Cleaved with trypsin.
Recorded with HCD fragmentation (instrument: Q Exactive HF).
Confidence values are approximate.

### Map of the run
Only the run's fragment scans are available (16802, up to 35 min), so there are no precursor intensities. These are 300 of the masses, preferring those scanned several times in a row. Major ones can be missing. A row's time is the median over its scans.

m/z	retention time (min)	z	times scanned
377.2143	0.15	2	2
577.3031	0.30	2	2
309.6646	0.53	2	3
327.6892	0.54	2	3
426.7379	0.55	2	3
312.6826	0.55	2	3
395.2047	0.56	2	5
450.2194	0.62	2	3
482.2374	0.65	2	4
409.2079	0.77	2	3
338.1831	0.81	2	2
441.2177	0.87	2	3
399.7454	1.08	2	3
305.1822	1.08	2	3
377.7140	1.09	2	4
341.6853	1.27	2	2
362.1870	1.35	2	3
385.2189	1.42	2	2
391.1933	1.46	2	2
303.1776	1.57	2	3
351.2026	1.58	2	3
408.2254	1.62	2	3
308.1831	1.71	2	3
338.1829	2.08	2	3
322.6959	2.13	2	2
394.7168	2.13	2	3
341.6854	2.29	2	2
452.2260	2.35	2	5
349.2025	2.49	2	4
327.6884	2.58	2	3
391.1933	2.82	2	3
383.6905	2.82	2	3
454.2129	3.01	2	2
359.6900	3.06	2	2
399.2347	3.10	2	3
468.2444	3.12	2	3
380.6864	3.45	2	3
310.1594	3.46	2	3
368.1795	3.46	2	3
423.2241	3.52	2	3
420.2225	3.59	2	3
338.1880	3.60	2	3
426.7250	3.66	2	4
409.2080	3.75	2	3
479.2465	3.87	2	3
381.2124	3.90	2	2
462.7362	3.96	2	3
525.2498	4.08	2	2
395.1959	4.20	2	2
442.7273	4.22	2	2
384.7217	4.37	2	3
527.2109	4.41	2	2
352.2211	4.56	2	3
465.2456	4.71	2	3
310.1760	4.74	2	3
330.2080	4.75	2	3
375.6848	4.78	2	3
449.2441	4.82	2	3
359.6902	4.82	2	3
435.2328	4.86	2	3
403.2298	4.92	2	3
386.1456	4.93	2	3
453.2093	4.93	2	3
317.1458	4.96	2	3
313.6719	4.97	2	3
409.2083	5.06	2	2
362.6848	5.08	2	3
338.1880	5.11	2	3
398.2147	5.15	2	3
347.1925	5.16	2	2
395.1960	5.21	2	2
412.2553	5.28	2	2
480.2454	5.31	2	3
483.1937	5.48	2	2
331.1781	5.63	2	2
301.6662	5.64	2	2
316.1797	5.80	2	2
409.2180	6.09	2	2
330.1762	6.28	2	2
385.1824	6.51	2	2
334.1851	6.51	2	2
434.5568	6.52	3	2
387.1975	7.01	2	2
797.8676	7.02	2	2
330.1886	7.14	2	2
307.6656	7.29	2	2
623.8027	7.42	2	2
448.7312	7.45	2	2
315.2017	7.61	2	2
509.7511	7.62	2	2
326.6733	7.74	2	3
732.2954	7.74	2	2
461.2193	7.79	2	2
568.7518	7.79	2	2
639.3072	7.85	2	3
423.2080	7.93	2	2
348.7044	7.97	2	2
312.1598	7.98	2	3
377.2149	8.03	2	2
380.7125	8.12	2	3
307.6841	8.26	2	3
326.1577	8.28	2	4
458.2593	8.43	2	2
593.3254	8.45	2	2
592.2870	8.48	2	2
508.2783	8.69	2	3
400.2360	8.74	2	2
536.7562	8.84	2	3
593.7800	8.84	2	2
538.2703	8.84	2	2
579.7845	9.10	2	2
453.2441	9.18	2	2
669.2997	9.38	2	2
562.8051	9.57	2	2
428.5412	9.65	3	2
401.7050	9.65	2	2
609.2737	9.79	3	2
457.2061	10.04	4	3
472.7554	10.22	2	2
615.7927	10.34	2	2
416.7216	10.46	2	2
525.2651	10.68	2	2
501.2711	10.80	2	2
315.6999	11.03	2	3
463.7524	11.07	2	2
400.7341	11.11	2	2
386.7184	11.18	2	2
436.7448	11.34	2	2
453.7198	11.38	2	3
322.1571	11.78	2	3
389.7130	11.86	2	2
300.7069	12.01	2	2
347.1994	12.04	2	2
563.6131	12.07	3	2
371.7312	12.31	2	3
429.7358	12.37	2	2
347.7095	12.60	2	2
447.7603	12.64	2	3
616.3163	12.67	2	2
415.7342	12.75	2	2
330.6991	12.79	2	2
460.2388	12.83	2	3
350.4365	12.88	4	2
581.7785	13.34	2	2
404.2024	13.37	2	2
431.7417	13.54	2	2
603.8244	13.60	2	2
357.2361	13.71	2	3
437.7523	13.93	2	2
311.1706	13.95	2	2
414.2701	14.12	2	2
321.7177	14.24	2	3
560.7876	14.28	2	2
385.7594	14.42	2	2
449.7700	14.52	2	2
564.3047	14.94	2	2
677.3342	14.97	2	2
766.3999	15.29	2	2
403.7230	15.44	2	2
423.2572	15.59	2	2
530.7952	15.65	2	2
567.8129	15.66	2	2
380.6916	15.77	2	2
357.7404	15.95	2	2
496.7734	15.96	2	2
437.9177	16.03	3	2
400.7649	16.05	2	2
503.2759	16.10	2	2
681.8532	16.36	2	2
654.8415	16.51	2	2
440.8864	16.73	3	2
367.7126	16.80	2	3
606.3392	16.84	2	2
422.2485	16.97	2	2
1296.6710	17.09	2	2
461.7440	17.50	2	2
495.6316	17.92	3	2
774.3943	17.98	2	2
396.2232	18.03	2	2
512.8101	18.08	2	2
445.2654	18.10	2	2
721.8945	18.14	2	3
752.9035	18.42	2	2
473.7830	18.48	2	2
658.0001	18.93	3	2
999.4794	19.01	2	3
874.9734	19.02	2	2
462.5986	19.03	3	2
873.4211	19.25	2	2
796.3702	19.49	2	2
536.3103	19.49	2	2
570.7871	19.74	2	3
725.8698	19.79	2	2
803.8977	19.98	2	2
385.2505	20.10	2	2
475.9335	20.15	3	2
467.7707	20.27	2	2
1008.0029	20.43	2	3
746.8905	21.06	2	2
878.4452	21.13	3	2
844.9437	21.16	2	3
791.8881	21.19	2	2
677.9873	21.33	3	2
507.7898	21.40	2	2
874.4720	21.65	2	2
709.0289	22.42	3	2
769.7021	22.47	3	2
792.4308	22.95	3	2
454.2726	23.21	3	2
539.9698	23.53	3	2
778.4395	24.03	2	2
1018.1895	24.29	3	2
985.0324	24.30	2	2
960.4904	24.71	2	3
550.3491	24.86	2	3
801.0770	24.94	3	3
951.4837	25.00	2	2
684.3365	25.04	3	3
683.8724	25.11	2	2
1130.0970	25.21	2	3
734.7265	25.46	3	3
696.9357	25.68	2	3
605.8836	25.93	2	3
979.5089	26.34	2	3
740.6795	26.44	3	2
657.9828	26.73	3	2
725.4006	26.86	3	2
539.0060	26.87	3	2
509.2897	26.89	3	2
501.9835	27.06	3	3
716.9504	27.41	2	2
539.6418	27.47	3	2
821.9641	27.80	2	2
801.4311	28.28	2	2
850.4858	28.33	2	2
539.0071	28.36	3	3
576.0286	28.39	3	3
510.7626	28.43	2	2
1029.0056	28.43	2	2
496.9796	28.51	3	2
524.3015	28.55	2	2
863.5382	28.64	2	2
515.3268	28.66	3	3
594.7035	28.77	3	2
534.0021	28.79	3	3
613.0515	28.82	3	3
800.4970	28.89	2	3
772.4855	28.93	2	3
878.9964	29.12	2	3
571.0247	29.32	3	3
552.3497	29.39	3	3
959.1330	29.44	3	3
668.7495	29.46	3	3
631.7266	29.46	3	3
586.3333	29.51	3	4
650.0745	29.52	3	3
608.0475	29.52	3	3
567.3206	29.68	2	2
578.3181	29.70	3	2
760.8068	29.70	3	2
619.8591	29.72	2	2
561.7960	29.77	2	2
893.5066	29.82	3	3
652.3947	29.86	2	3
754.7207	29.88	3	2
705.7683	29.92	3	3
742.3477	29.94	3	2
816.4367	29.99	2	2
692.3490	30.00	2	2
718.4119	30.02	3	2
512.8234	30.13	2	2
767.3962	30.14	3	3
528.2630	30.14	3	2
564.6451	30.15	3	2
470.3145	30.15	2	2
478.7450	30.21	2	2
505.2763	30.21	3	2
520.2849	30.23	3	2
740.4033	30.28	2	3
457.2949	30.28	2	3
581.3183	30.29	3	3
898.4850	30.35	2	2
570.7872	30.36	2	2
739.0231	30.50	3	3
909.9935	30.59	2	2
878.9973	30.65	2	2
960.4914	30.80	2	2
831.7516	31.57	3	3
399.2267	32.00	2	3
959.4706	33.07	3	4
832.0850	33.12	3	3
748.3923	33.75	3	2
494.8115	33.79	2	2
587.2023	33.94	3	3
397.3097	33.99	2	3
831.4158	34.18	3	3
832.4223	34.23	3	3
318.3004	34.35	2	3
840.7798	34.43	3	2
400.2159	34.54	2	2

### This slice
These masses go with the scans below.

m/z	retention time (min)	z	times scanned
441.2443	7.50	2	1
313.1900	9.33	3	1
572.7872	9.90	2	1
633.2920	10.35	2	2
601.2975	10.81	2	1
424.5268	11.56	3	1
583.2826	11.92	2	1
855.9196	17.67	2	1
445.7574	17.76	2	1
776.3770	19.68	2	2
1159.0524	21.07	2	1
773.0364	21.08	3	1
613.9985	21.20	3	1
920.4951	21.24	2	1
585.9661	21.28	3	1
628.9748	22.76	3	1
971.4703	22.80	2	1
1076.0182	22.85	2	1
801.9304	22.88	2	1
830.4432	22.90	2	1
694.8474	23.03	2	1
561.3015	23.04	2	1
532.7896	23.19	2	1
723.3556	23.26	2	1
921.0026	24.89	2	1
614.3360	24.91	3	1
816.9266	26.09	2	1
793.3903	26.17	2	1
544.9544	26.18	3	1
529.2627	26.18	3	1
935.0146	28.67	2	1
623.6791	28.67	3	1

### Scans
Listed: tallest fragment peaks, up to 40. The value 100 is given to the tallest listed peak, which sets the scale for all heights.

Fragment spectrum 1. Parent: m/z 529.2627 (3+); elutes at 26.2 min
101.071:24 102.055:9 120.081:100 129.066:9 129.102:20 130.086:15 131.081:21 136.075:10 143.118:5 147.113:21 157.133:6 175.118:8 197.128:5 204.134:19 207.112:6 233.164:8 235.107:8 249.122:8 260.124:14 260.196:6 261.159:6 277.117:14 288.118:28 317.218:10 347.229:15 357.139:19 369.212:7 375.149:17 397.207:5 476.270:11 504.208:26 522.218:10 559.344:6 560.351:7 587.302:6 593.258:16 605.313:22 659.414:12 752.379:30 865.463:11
Matches: {"[Carbamidomethyl]-TESFAQLFEESLK": "65%", "TE[Carbamidomethyl]SFAQLFEESLK": "10%"}
Identified fragments under the best match:
- F immonium, 120.081
- y6+, 752.379
- b2+, 288.118
- b4-H2O+, 504.208
- Q immonium, 101.071
- y5+, 605.313
- a1+, 131.081
- y1+, 147.113
- y1-H2O+, 129.102
- b3-H2O+, 357.139
- b3+, 375.149
- b5+, 593.258
- y1-NH3+, 130.086
- y3+, 347.229
- internal-FE, 277.117
- a2+, 260.124
- y4+, 476.270
- y7+, 865.463
- b4+, 522.218
- E immonium, 102.055
- internal-FE-CO, 249.122
- internal-SF, 235.107
- internal-LF-CO, 233.164
- y2+, 260.196
- y5-H2O+, 587.302
- internal-LF, 261.159
- internal-SF-CO, 207.112

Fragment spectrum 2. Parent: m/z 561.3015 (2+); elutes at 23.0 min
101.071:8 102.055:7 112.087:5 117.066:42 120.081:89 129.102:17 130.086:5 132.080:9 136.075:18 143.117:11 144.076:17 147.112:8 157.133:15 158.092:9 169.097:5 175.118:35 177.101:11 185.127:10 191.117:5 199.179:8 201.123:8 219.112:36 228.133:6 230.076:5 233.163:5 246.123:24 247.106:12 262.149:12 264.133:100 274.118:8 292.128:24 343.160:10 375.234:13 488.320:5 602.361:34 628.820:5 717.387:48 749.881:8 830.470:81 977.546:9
Matches: {"[Carbamidomethyl]-SFLDNILSR": "85%"}
Identified fragments:
- a2+, 264.133
- F immonium, 120.081
- y7+, 830.470
- y6+, 717.387
- a1+, 117.066
- y1+, 175.118
- y5+, 602.361
- b2+, 292.128
- y3+, 375.234
- y2+, 262.149
- internal-LDN, 343.160
- y1-NH3+, 158.092
- y8+, 977.546
- b2-H2O+, 274.118
- internal-LS, 201.123
- internal-NI, 228.133
- y4+, 488.320
- internal-DN, 230.076
- R-NH3 immonium, 112.087

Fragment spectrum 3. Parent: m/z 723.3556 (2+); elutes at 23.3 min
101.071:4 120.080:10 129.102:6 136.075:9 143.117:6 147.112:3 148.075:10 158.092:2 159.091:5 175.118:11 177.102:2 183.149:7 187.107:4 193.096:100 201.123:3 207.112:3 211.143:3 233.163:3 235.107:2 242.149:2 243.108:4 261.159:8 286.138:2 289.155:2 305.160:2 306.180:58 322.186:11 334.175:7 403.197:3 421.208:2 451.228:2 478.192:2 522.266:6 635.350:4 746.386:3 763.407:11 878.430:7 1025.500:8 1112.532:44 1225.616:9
Matches: {"[Carbamidomethyl]-YLSFDQIAEFR": "85%"}
Identified fragments:
- a1+, 193.096
- a2+, 306.180
- y9+, 1112.532
- y2+, 322.186
- y6+, 763.407
- y1+, 175.118
- F immonium, 120.080
- Y immonium, 136.075
- y10+, 1225.616
- y8+, 1025.500
- y7+, 878.430
- b2+, 334.175
- y4+, 522.266
- Q immonium, 101.071
- y5+, 635.350
- internal-LS, 201.123
- b3-H2O+, 403.197
- internal-SF-CO, 207.112
- y6-NH3+, 746.386
- y1-NH3+, 158.092
- internal-SF, 235.107
- b3+, 421.208
- internal-SFDQ, 478.192
- y3+, 451.228
- y2-NH3+, 305.160
- internal-QI, 242.149

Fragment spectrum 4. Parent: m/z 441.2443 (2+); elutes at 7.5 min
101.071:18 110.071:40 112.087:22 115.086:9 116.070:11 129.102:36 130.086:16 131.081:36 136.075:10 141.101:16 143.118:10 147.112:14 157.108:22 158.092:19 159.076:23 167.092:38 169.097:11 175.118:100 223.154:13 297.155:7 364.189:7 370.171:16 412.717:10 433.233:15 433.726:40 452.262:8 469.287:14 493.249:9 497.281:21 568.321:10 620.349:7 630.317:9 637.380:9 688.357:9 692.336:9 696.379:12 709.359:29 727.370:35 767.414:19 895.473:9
Matches: {"HINQLEK": "30%"}
Identified fragments:
- H immonium, 110.071
- y1-H2O+, 129.102
- Q immonium, 101.071
- y1-NH3+, 130.086
- y1+, 147.112
- a2+, 223.154
- b4+, 493.249

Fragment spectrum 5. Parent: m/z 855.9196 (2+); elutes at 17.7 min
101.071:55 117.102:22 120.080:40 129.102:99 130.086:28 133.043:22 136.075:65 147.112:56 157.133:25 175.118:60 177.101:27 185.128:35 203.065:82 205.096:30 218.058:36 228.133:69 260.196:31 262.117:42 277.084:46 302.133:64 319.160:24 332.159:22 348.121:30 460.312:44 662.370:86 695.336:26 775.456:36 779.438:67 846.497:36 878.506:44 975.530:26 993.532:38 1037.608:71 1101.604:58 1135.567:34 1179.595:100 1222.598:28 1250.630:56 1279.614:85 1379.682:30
Matches: {"ALM[Oxidation]EAGEDVGLATVYR": "99%"}
Identified fragments:
- y11+, 1179.595
- y7+, 779.438
- Y immonium, 136.075
- y1+, 175.118
- y12+, 1250.630
- y8+, 878.506
- y9+, 993.532
- b2+, 185.128
- internal-M[Oxidation]EA, 348.121
- y13+, 1379.682
- y9-H2O+, 975.530
- a2+, 157.133
- b3+, 332.159

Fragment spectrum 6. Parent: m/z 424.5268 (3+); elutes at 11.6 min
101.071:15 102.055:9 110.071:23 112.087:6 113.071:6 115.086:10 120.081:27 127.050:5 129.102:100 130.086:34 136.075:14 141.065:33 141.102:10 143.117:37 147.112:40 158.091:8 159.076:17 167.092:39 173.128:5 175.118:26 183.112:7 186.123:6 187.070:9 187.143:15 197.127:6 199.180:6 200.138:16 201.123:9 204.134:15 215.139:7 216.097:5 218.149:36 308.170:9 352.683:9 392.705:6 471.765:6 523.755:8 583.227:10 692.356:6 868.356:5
Matches: {"ADGDLH[Carbamidomethyl]C[Carbamidomethyl]LDAK": "25%", "[Carbamidomethyl]-ADGDLHC[Carbamidomethyl]LDAK": "10%"}
Identified fragments under the best match:
- y1-H2O+, 129.102
- y1+, 147.112
- y3++, 167.092
- y2+, 218.149
- y1-NH3+, 130.086
- H immonium, 110.071
- a2+, 159.076
- y2-H2O+, 200.138
- internal-DLH[Carbamidomethyl]C[Carbamidomethyl], 583.227
- b2+, 187.070
- y2-NH3+, 201.123
- a3+, 216.097

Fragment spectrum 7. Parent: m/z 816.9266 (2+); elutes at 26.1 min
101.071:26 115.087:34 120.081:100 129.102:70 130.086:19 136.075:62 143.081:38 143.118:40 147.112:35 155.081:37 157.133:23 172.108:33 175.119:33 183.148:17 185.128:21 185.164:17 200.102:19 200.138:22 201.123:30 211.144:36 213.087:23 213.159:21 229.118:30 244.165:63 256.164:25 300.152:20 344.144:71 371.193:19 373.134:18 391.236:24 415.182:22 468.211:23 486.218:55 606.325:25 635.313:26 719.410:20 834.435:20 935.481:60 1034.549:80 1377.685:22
Matches: {"AAIDDIVTDITNFPK": "99%"}
Identified fragments:
- F immonium, 120.081
- y9+, 1034.549
- internal-IDD, 344.144
- y1-H2O+, 129.102
- y2+, 244.165
- y8+, 935.481
- b5+, 486.218
- b2+, 143.081
- y1+, 147.112
- a2+, 115.087
- internal-ID, 229.118
- internal-VT, 201.123
- y5+, 606.325
- b3+, 256.164
- y3+, 391.236
- internal-AI-CO, 157.133
- b5-H2O+, 468.211
- internal-AIDD, 415.182
- y12+, 1377.685
- internal-AI, 185.128
- internal-IV, 213.159
- y6+, 719.410
- internal-AID, 300.152
- y7+, 834.435
- y1-NH3+, 130.086
- b4+, 371.193
- internal-IV-CO, 185.164

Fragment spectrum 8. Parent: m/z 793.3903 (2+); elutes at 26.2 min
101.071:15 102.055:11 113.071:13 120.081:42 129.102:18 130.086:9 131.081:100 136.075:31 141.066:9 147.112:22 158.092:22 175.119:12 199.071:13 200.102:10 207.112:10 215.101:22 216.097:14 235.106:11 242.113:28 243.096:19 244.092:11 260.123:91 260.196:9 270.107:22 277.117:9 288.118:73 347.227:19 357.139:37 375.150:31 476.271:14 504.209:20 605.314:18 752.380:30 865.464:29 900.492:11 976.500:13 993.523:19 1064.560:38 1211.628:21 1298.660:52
Matches: {"[Carbamidomethyl]-TESFAQLFEESLK": "55%", "TE[Carbamidomethyl]SFAQLFEESLK": "15%"}
Identified fragments under the best match:
- a1+, 131.081
- a2+, 260.123
- b2+, 288.118
- y11+, 1298.660
- F immonium, 120.081
- y9+, 1064.560
- b3-H2O+, 357.139
- b3+, 375.150
- y6+, 752.380
- y7+, 865.464
- y1+, 147.112
- b2-H2O+, 270.107
- y10+, 1211.628
- b4-H2O+, 504.209
- y8+, 993.523
- y3+, 347.227
- y5+, 605.314
- y1-H2O+, 129.102
- Q immonium, 101.071
- y4+, 476.271
- y8-NH3+, 976.500
- E immonium, 102.055
- internal-SF, 235.106
- internal-SF-CO, 207.112
- internal-AQ, 200.102
- internal-FE, 277.117
- y2+, 260.196
- y1-NH3+, 130.086

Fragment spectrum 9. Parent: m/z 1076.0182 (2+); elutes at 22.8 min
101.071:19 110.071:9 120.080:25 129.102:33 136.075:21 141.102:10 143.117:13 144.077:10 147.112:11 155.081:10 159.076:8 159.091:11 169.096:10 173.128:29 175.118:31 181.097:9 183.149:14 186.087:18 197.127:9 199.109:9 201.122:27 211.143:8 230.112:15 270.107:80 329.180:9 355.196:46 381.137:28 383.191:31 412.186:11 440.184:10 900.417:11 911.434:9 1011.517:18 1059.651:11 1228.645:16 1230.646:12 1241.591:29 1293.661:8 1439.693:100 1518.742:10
Matches: {"SIEPGDIPTPLMAEYYAQR": "90%"}
Identified fragments:
- y12+, 1439.693
- internal-PGD, 270.107
- y1+, 175.118
- internal-PGDI, 383.191
- a2+, 173.128
- y10+, 1241.591
- b2+, 201.122
- Y immonium, 136.075
- Q immonium, 101.071
- y7+, 900.417
- y16++, 911.434

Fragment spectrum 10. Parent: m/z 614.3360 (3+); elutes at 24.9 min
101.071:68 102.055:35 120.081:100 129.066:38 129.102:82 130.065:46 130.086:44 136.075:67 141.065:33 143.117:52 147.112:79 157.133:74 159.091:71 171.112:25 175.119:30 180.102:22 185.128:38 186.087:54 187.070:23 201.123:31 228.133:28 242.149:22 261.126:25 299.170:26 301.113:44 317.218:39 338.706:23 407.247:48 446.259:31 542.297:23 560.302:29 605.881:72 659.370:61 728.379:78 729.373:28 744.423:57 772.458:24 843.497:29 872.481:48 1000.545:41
Matches: {"LM[Oxidation]LPAWLGAGAGLQEAVK": "99%"}
Identified fragments:
- y1-H2O+, 129.102
- y1+, 147.112
- b6+, 728.379
- W immonium, 159.091
- Q immonium, 101.071
- y7+, 744.423
- internal-GAG, 186.087
- y9+, 872.481
- y1-NH3+, 130.086
- y11+, 1000.545
- y3+, 317.218
- E immonium, 102.055
- y4+, 446.259
- internal-GLQ, 299.170
- b2+, 261.126
- b5+, 542.297
- internal-LGA, 242.149

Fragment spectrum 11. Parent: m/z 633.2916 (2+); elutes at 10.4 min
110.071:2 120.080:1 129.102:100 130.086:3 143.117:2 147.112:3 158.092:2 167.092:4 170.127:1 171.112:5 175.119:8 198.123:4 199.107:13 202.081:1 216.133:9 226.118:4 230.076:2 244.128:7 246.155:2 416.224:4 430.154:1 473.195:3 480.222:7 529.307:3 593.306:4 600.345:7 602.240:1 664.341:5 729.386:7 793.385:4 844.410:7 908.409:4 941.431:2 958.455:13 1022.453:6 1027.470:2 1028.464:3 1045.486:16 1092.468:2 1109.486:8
Matches: {"[Carbamidomethyl]-VSNDEAISM[Oxidation]AR": "90%"}
Identified fragments:
- a1+, 129.102
- y10-CH4SO+, 1045.486
- y9-CH4SO+, 958.455
- a2+, 216.133
- y10+, 1109.486
- y1+, 175.119
- b2+, 244.128
- y4+, 480.222
- y6-CH4SO+, 600.345
- y7-CH4SO+, 729.386
- y8-CH4SO+, 844.410
- y9+, 1022.453
- y6+, 664.341
- y5+, 593.306
- y4-CH4SO+, 416.224
- b2-H2O+, 226.118
- y7+, 793.385
- y8+, 908.409
- y5-CH4SO+, 529.307
- b4+, 473.195
- y1-NH3+, 158.092
- b10-CH4SO+, 1027.470
- y2+, 246.155
- internal-ND, 230.076
- y10-NH3+, 1092.468
- internal-SN, 202.081
- b5+, 602.240
- internal-NDEA, 430.154

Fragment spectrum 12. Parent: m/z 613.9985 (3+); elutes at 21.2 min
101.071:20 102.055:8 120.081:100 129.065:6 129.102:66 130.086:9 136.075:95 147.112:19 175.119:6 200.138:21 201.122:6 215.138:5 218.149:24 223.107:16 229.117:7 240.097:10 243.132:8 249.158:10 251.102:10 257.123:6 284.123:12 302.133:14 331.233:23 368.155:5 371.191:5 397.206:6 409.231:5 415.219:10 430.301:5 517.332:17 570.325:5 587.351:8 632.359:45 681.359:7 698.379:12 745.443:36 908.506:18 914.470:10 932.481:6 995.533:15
Matches: {"AKLEQQFSYLDSVLAK": "99%"}
Identified fragments:
- F immonium, 120.081
- Y immonium, 136.075
- y1-H2O+, 129.102
- y6+, 632.359
- y7+, 745.443
- y2+, 218.149
- y3+, 331.233
- b2+, 200.138
- Q immonium, 101.071
- y1+, 147.112
- y8+, 908.506
- y5+, 517.332
- internal-SY-CO, 223.107
- y9+, 995.533
- internal-DSV, 302.133
- b6+, 698.379
- internal-DSV-H2O, 284.123
- internal-SY, 251.102
- internal-LDSV, 415.219
- b8-H2O+, 914.470
- y1-NH3+, 130.086
- E immonium, 102.055
- internal-LE, 243.132
- b6-NH3+, 681.359
- internal-LD, 229.117
- b8+, 932.481
- y2-NH3+, 201.122
- internal-QQ, 257.123
- internal-LEQ, 371.191
- internal-LE-CO, 215.138
- b5+, 570.325
- y4+, 430.301

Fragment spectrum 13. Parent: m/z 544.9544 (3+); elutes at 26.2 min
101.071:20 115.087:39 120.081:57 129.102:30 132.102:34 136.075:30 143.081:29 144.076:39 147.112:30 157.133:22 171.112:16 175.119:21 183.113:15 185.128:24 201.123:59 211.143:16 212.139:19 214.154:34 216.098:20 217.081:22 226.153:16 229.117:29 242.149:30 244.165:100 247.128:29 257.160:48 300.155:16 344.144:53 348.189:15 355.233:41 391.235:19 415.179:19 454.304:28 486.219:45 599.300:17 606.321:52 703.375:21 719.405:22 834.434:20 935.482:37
The same neutral mass as scan 7, in a different charge state and at about the same time. Recurring here: that scan's b5+, y1+, y2+, y3+, y5+, y6+, y7+ and y8+.
Matches: {"AAIDDIVTDITNFPK": "99%"}
Identified fragments:
- y2+, 244.165
- F immonium, 120.081
- internal-IDD, 344.144
- y5+, 606.321
- b5+, 486.219
- a2+, 115.087
- y8+, 935.482
- y1+, 147.112
- y1-H2O+, 129.102
- b2+, 143.081
- y6+, 719.405
- y7+, 834.434
- internal-AIDD, 415.179
- y3+, 391.235
- b6+, 599.300
- internal-AID, 300.155
- y2-H2O+, 226.153

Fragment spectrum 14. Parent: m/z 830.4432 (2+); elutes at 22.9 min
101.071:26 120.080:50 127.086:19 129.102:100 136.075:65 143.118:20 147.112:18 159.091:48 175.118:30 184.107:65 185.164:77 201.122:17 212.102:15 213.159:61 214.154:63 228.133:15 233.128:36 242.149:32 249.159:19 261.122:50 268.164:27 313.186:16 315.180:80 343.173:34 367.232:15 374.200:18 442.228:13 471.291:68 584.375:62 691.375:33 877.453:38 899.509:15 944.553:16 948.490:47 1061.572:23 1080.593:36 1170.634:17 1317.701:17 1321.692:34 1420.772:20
Matches: {"[Carbamidomethyl]-VWFGDVSEVPLGVAK": "35%"}
Identified fragments:
- a1+, 129.102
- a2+, 315.180
- y6+, 584.375
- F immonium, 120.080
- W immonium, 159.091
- b2+, 343.173
- internal-PLG, 268.164
- y1+, 147.112
- y12+, 1170.634
- y2-NH3+, 201.122
- y13+, 1317.701
- internal-GVA, 228.133
- y9+, 899.509
- internal-VPLG, 367.232

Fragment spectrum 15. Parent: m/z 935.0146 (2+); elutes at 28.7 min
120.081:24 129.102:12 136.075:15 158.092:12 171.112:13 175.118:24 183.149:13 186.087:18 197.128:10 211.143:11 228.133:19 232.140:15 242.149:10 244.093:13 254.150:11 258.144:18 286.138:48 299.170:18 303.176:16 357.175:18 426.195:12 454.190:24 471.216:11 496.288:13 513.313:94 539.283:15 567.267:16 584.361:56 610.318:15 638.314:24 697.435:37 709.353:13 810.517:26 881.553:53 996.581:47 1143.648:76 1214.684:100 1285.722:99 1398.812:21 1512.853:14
Matches: {"DGLANLAAFDALLAPIAGR": "99%"}
Identified fragments:
- y12+, 1214.684
- y13+, 1285.722
- y5+, 513.313
- y11+, 1143.648
- y9+, 881.553
- b3+, 286.138
- y10+, 996.581
- y7+, 697.435
- y8+, 810.517
- F immonium, 120.081
- b5-NH3+, 454.190
- y1+, 175.118
- b7-NH3+, 638.314
- y14+, 1398.812
- internal-NL, 228.133
- b4+, 357.175
- internal-LAN, 299.170
- a3+, 258.144
- internal-AN, 186.087
- y3+, 303.176
- y2+, 232.140
- y15+, 1512.853
- b8-NH3+, 709.353
- internal-PI-CO, 183.149
- internal-GL, 171.112
- y5-NH3+, 496.288
- y1-NH3+, 158.092
- internal-PI, 211.143
- b5+, 471.216
- internal-GLA, 242.149

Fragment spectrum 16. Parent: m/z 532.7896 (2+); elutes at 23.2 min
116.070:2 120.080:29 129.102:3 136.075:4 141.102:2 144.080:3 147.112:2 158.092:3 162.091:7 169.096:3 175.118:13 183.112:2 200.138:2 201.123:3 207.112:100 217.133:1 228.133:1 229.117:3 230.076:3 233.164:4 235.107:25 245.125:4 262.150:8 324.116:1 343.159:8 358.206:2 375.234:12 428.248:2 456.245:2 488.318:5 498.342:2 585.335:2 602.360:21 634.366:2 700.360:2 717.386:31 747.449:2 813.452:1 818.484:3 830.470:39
Against scan 2, this peptide measures about 57.02 Da lighter. Shared peaks include scan 2's y1+, y2+, y3+, y4+, y5+, y6+ and y7+. Shifted by that mass: scan 2's b2+ to 235.107.
Matches: {"SFLDNILSR": "99%"}
Identified fragments:
- a2+, 207.112
- y7+, 830.470
- y6+, 717.386
- F immonium, 120.080
- b2+, 235.107
- y5+, 602.360
- y1+, 175.118
- y3+, 375.234
- y2+, 262.150
- internal-LDN, 343.159
- y4+, 488.318
- y2-NH3+, 245.125
- internal-LS, 201.123
- internal-DN, 230.076
- internal-LD, 229.117
- y1-NH3+, 158.092
- internal-LS-H2O, 183.112
- y5-NH3+, 585.335
- y3-NH3+, 358.206
- y6-NH3+, 700.360
- internal-LDNI, 456.245
- internal-NILS, 428.248
- internal-NI-CO, 200.138
- internal-NI, 228.133

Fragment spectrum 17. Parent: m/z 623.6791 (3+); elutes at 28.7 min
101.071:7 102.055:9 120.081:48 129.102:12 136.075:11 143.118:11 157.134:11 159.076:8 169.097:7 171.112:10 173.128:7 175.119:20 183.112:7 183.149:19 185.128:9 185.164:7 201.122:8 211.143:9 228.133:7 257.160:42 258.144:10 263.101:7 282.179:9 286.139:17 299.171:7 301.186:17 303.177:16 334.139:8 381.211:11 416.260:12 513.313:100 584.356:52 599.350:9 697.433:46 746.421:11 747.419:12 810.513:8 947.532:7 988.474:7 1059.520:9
Same neutral mass as scan 15, at another charge and at about the same time. Shared peaks include scan 15's b3+, y1+, y3+, y5+, y7+ and y8+.
Matches: {"DGLANLAAFDALLAPIAGR": "99%"}
Identified fragments:
- y5+, 513.313
- y6+, 584.356
- F immonium, 120.081
- y7+, 697.433
- y5++, 257.160
- y1+, 175.119
- internal-PI-CO, 183.149
- b3+, 286.139
- y3+, 303.177
- y4+, 416.260
- internal-GL-CO, 143.118
- internal-LA-CO, 157.134
- a3+, 258.144
- internal-GL, 171.112
- internal-PI, 211.143
- internal-LA, 185.128
- internal-LAP, 282.179
- y8+, 810.513
- internal-AFD, 334.139
- internal-LAN, 299.171
- internal-NL, 228.133
- b10+, 988.474
- internal-FD, 263.101
- internal-AP, 169.097

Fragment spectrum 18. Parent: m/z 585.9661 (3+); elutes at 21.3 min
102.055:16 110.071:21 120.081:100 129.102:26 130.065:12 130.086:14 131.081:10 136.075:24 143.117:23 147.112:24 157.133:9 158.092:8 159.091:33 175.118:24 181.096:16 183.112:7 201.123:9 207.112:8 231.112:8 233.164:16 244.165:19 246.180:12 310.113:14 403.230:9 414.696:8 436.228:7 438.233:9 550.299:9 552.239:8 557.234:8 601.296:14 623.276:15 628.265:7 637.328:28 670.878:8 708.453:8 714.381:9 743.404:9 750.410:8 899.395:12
Matches: none found

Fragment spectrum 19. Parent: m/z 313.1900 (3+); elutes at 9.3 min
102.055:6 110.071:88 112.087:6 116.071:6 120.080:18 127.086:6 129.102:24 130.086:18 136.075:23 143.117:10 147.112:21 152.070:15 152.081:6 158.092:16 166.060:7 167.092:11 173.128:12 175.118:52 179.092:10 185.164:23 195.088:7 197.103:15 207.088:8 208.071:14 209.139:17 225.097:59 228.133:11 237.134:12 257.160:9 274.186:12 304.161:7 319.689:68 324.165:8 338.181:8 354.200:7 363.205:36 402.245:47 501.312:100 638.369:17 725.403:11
Matches: {"VLSHVQVR": "99%"}
Identified fragments:
- y4+, 501.312
- H immonium, 110.071
- y5++, 319.689
- internal-SH, 225.097
- y1+, 175.118
- y3+, 402.245
- y6++, 363.205
- a2+, 185.164
- internal-HV-CO, 209.139
- y5+, 638.369
- y1-NH3+, 158.092
- internal-SH-CO, 197.103
- y2+, 274.186
- internal-HV, 237.134
- internal-VQ, 228.133
- y6+, 725.403
- y2-NH3+, 257.160
- internal-SH-H2O, 207.088
- internal-LSH, 338.181
- internal-SHV, 324.165
- y6-H2O++, 354.200
- R-NH3 immonium, 112.087

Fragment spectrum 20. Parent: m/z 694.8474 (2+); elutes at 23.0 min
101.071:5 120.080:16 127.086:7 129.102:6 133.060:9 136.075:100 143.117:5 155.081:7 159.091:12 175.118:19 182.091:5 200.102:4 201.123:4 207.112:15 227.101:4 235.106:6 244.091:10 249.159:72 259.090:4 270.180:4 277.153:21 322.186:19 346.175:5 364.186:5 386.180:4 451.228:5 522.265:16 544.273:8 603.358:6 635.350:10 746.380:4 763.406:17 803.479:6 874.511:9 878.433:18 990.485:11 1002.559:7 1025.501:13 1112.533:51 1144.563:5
Compared with scan 3, the neutral mass is about 57.02 Da lighter. Shared peaks include that scan's y2+, y3+, y4+, y5+, y6+, y7+, y8+ and y9+. Moved by the same mass: scan 3's b2+ to 277.153, b3+ to 364.186.
Matches: {"YLSFDQIAEFR": "99%"}
Identified fragments:
- Y immonium, 136.075
- a2+, 249.159
- y9+, 1112.533
- b2+, 277.153
- y1+, 175.118
- y2+, 322.186
- y7+, 878.433
- y6+, 763.406
- F immonium, 120.080
- y4+, 522.265
- internal-SF-CO, 207.112
- y8+, 1025.501
- internal-DQ, 244.091
- y5+, 635.350
- internal-SF, 235.106
- b3-H2O+, 346.175
- b3+, 364.186
- Q immonium, 101.071
- y3+, 451.228
- y6-NH3+, 746.380
- internal-LS, 201.123

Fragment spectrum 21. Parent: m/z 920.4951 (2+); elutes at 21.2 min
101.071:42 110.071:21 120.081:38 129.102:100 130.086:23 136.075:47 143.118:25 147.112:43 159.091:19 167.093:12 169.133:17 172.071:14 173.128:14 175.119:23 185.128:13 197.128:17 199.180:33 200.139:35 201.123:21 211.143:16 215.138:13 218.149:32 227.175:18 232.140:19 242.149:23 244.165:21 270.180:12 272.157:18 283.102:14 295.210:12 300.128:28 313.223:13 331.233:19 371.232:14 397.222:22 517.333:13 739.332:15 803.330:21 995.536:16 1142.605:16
Same neutral mass as scan 12, in a different charge state and at about the same time. Recurring here: that scan's b2+, y1+, y2+, y3+, y5+ and y9+.
Matches: {"AKLEQQFSYLDSVLAK": "99%"}
Identified fragments:
- y1-H2O+, 129.102
- Y immonium, 136.075
- y1+, 147.112
- Q immonium, 101.071
- F immonium, 120.081
- b2+, 200.139
- y2+, 218.149
- y1-NH3+, 130.086
- y2-NH3+, 201.123
- y3+, 331.233
- y10+, 1142.605
- y9+, 995.536
- b3+, 313.223
- y5+, 517.333
- b3-H2O+, 295.210

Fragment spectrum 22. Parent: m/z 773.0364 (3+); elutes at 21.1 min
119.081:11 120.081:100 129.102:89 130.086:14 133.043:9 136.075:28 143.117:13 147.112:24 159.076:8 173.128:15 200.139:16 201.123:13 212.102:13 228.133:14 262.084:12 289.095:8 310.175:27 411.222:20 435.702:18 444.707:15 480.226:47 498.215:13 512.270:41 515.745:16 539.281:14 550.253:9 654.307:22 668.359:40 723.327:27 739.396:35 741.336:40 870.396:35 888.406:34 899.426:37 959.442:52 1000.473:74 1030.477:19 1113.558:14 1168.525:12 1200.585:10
Matches: {"[Carbamidomethyl]-VPDGLDSFAASSITC[Carbamidomethyl]AGVTTYK": "60%"}
Identified fragments:
- F immonium, 120.081
- a1+, 129.102
- y9+, 1000.473
- b9+, 959.442
- y4+, 512.270
- b7+, 741.336
- y6+, 668.359
- y8+, 899.426
- b8-H2O+, 870.396
- y7+, 739.396
- b8+, 888.406
- Y immonium, 136.075
- y2+, 310.175
- b7-H2O+, 723.327
- y1+, 147.112
- b6+, 654.307
- y3+, 411.222
- b10+, 1030.477
- internal-SI-CO, 173.128
- b5+, 539.281
- internal-AGV, 228.133
- y1-NH3+, 130.086
- y10+, 1113.558
- internal-PDGLD, 498.215
- internal-SI, 201.123
- internal-TC[Carbamidomethyl], 262.084
- y11+, 1200.585
- C(cam) immonium, 133.043
- internal-C[Carbamidomethyl]AG, 289.095
- internal-AS, 159.076

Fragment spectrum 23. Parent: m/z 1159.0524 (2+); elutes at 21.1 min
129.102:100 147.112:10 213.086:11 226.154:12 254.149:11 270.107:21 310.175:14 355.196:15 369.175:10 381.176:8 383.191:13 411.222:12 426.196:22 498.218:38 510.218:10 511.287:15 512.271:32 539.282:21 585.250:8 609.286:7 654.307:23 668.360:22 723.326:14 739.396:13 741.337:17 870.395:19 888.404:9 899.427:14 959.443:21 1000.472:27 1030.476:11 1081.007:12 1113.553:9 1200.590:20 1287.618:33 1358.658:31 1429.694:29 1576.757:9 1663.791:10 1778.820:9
Matches: {"[Carbamidomethyl]-VPDGLDSFAASSITC[Carbamidomethyl]AGVTTYK": "90%"}
Identified fragments:
- a1+, 129.102
- internal-PDGLD, 498.218
- y12+, 1287.618
- y4+, 512.271
- y13+, 1358.658
- y14+, 1429.694
- y9+, 1000.472
- b6+, 654.307
- y6+, 668.360
- b4+, 426.196
- internal-PDG, 270.107
- b9+, 959.443
- b5+, 539.282
- y11+, 1200.590
- b8-H2O+, 870.395
- b7+, 741.337
- a5+, 511.287
- b7-H2O+, 723.326
- y8+, 899.427
- y2+, 310.175
- internal-PDGL, 383.191
- y7+, 739.396
- y21++, 1081.007
- a2+, 226.154
- y3+, 411.222
- b2+, 254.149
- internal-PD, 213.086
- b10+, 1030.476
- b3+, 369.175
- y1+, 147.112
- y16+, 1663.791
- b8+, 888.404
- y10+, 1113.553
- y15+, 1576.757
- y17+, 1778.820
- internal-PDGLDS, 585.250

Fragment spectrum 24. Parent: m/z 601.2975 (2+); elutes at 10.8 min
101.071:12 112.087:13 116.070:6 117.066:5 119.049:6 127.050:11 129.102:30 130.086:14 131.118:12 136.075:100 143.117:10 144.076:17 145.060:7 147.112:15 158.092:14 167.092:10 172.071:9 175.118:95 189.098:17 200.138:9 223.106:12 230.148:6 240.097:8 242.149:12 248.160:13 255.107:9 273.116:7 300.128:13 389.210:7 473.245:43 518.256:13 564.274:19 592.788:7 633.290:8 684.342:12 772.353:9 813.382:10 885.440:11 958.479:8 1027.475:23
Matches: {"[Carbamidomethyl]-NQLRDEVDR": "90%"}
Identified fragments:
- y1+, 175.118
- b8+, 1027.475
- a1+, 144.076
- y1-NH3+, 158.092
- y4+, 518.256
- b2+, 300.128
- R-NH3 immonium, 112.087
- Q immonium, 101.071
- b5+, 684.342
- y7-NH3+, 885.440
- b6+, 813.382
- y6-NH3+, 772.353
- b1+, 172.071
- y5+, 633.290
- p-NH3++, 592.788
- y2-NH3+, 273.116
- y3+, 389.210

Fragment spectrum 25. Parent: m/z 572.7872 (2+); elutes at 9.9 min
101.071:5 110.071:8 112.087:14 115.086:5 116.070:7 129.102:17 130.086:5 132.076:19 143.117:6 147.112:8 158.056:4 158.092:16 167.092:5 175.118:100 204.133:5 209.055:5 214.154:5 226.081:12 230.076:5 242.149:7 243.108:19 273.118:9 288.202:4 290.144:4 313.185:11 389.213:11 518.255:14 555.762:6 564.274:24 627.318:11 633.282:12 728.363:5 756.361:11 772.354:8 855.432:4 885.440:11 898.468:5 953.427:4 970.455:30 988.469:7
Compared with scan 24, this peptide measures about 57.02 Da lighter. The peaks in common include that scan's y1+, y3+, y4+ and y5+. Shifted by that mass: scan 24's b2+ to 243.108, b5+ to 627.318, b6+ to 756.361, b8+ to 970.455.
Matches: {"NQLRDEVDR": "99%"}
Identified fragments:
- y1+, 175.118
- b8+, 970.455
- p-NH3++, 564.274
- b2+, 243.108
- y1-NH3+, 158.092
- y4+, 518.255
- R-NH3 immonium, 112.087
- y5+, 633.282
- b2-NH3+, 226.081
- b5+, 627.318
- b6+, 756.361
- y3+, 389.213
- y7-NH3+, 885.440
- y2-NH3+, 273.118
- y6-NH3+, 772.354
- internal-QL, 242.149
- a6+, 728.363
- Q immonium, 101.071
- internal-QL-CO, 214.154
- b7+, 855.432
- y2+, 290.144
- b8-NH3+, 953.427

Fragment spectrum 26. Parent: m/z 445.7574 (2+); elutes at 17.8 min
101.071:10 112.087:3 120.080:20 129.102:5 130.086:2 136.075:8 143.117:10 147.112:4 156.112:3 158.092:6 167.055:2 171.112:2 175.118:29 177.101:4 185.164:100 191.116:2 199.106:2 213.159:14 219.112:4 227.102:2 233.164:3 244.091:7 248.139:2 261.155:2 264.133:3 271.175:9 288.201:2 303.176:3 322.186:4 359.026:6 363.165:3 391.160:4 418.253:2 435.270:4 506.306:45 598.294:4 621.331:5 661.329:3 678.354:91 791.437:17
Matches: {"VIGDAFLR": "99%"}
Identified fragments:
- a2+, 185.164
- y6+, 678.354
- y4+, 506.306
- y1+, 175.118
- F immonium, 120.080
- y7+, 791.437
- b2+, 213.159
- internal-IG-CO, 143.117
- y2-NH3+, 271.175
- internal-GDA, 244.091
- y1-NH3+, 158.092
- y5+, 621.331
- internal-GDAF, 391.160
- internal-AF, 219.112
- y3+, 435.270
- y6-NH3+, 661.329
- R-NH3 immonium, 112.087
- y2+, 288.201
- internal-IG, 171.112
- internal-AF-CO, 191.116

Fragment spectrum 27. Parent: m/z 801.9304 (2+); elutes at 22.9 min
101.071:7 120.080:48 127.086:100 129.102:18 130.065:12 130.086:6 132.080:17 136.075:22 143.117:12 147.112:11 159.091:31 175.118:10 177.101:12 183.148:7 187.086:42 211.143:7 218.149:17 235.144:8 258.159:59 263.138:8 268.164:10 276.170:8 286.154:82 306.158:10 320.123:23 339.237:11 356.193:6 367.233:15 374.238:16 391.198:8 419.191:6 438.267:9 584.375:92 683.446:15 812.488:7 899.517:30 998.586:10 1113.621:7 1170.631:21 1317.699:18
Matches: {"VWFGDVSEVPLGVAK": "99%"}
Identified fragments:
- y6+, 584.375
- b2+, 286.154
- a2+, 258.159
- F immonium, 120.080
- W immonium, 159.091
- y9+, 899.517
- internal-FGD, 320.123
- y12+, 1170.631
- y13+, 1317.699
- y1-H2O+, 129.102
- y2+, 218.149
- y4+, 374.238
- internal-VPLG, 367.233
- y7+, 683.446
- y1+, 147.112
- internal-PLG, 268.164
- y10+, 998.586
- internal-PLGVA, 438.267
- internal-PL, 211.143
- y8+, 812.488
- internal-PL-CO, 183.148
- y11+, 1113.621
- internal-FGDV, 419.191
- y1-NH3+, 130.086

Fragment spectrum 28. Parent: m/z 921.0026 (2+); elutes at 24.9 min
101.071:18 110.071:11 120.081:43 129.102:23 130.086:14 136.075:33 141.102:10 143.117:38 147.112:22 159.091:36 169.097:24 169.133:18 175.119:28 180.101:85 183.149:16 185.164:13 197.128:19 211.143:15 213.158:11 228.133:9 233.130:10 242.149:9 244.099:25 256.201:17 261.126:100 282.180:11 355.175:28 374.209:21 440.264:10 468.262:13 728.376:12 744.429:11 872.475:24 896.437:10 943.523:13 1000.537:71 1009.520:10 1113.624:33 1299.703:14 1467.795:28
Same neutral mass as scan 10, at another charge and at about the same time. The peaks in common include that scan's b2+, b6+, y1+, y7+, y9+ and y11+.
Matches: {"LM[Oxidation]LPAWLGAGAGLQEAVK": "99%"}
Identified fragments:
- b2+, 261.126
- y11+, 1000.537
- W immonium, 159.091
- y12+, 1113.624
- internal-PAW, 355.175
- y15+, 1467.795
- internal-PA, 169.097
- y9+, 872.475
- y1-H2O+, 129.102
- y1+, 147.112
- b3+, 374.209
- b2-CH4SO+, 197.128
- Q immonium, 101.071
- internal-LP-CO, 183.149
- internal-LP, 211.143
- y13+, 1299.703
- y1-NH3+, 130.086
- internal-LPAW, 468.262
- y10+, 943.523
- b6+, 728.376
- internal-LPA, 282.180
- y7+, 744.429
- internal-PA-CO, 141.102
- a2+, 233.130
- internal-LQ, 242.149

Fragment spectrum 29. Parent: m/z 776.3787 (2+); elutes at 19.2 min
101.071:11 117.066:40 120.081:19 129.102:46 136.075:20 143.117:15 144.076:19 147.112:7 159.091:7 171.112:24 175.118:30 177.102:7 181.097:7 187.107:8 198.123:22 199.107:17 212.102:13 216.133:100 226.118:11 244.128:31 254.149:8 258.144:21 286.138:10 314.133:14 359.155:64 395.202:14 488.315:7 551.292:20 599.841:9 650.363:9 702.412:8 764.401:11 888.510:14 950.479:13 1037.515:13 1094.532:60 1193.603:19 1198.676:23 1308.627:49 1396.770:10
Matches: {"[Carbamidomethyl]-SVDVGSWNVGVGYR": "60%"}
Identified fragments:
- a2+, 216.133
- b3+, 359.155
- y10+, 1094.532
- y12+, 1308.627
- a1+, 117.066
- b2+, 244.128
- y1+, 175.118
- y5+, 551.292
- Y immonium, 136.075
- y11+, 1193.603
- y3+, 395.202
- y8+, 950.479
- y9+, 1037.515
- y7+, 764.401
- b2-H2O+, 226.118
- y6+, 650.363
- W immonium, 159.091

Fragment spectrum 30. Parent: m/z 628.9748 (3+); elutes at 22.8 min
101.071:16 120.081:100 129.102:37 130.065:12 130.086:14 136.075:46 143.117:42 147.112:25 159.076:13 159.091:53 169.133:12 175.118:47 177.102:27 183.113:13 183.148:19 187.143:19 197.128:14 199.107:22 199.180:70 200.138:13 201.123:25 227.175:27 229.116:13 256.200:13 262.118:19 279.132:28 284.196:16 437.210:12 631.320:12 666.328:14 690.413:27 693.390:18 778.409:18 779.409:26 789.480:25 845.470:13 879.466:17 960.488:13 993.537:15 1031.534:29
Matches: {"AGVTAADYDAAWNSFVVK": "60%"}
Identified fragments:
- F immonium, 120.081
- W immonium, 159.091
- Y immonium, 136.075
- y1-H2O+, 129.102
- y1+, 147.112
- y6+, 693.390
- y7+, 879.466
- a2+, 101.071
- y1-NH3+, 130.086
- a3+, 200.138

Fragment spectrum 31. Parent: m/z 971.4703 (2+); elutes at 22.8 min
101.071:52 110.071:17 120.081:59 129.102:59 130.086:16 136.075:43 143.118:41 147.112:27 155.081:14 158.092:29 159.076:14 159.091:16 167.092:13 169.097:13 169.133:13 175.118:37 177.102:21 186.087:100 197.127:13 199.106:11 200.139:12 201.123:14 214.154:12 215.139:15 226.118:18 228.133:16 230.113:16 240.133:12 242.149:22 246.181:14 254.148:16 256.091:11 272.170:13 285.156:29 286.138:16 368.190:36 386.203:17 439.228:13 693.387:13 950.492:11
Matches: {"[Carbamidomethyl]-AGVTAADYDAAWNSFVVK": "40%"}
Identified fragments:
- b2+, 186.087
- y1-H2O+, 129.102
- F immonium, 120.081
- a1+, 101.071
- Y immonium, 136.075
- b4-H2O+, 368.190
- b3+, 285.156
- a2+, 158.092
- y1+, 147.112
- b4+, 386.203
- y1-NH3+, 130.086
- W immonium, 159.091
- y2+, 246.181
- internal-VT, 201.123
- y6+, 693.387
- b5-H2O+, 439.228
- y8+, 950.492

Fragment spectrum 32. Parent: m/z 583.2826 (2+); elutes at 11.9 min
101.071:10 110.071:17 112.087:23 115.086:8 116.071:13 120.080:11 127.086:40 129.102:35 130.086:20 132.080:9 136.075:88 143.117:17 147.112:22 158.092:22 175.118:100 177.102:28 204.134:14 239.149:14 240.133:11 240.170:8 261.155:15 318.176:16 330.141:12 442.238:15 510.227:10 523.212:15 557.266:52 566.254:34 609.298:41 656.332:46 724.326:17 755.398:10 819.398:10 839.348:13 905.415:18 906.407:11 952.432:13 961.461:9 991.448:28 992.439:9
Matches: {"[Carbamidomethyl]-RLDDVYGDR": "85%"}
Identified fragments:
- y1+, 175.118
- Y immonium, 136.075
- b4+, 557.266
- b5+, 656.332
- y5+, 609.298
- b8+, 991.448
- R-NH3 immonium, 112.087
- y1-NH3+, 158.092
- y6+, 724.326
- b3+, 442.238
- y7+, 839.348
- y8+, 952.432
- y3-NH3+, 330.141
- b6+, 819.398
- y4+, 510.227

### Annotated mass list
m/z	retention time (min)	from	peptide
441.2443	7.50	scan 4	HINQLEK (only a guess)
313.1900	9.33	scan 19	VLSHVQVR
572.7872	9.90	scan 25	NQLRDEVDR
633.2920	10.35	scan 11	[Carbamidomethyl]-VSNDEAISM[Oxidation]AR
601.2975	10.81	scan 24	[Carbamidomethyl]-NQLRDEVDR
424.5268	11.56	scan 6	ADGDLH[Carbamidomethyl]C[Carbamidomethyl]LDAK (only a guess)
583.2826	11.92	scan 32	[Carbamidomethyl]-RLDDVYGDR
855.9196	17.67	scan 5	ALM[Oxidation]EAGEDVGLATVYR
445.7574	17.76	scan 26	VIGDAFLR
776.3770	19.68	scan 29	[Carbamidomethyl]-SVDVGSWNVGVGYR (uncertain)
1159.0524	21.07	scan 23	[Carbamidomethyl]-VPDGLDSFAASSITC[Carbamidomethyl]AGVTTYK
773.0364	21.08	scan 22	[Carbamidomethyl]-VPDGLDSFAASSITC[Carbamidomethyl]AGVTTYK (uncertain)
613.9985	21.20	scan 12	AKLEQQFSYLDSVLAK
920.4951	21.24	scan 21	AKLEQQFSYLDSVLAK
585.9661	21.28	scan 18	not assigned
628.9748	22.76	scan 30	AGVTAADYDAAWNSFVVK (uncertain)
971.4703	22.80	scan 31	[Carbamidomethyl]-AGVTAADYDAAWNSFVVK (only a guess)
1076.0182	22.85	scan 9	SIEPGDIPTPLMAEYYAQR
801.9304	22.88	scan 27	VWFGDVSEVPLGVAK
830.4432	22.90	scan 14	[Carbamidomethyl]-VWFGDVSEVPLGVAK (only a guess)
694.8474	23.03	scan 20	YLSFDQIAEFR
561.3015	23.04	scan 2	[Carbamidomethyl]-SFLDNILSR
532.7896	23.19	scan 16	SFLDNILSR
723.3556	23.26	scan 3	[Carbamidomethyl]-YLSFDQIAEFR
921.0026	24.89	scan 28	LM[Oxidation]LPAWLGAGAGLQEAVK
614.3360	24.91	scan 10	LM[Oxidation]LPAWLGAGAGLQEAVK
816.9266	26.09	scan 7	AAIDDIVTDITNFPK
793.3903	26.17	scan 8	[Carbamidomethyl]-TESFAQLFEESLK (uncertain)
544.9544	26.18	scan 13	AAIDDIVTDITNFPK
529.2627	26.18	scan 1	[Carbamidomethyl]-TESFAQLFEESLK (uncertain)
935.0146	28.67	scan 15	DGLANLAAFDALLAPIAGR
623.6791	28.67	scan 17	DGLANLAAFDALLAPIAGR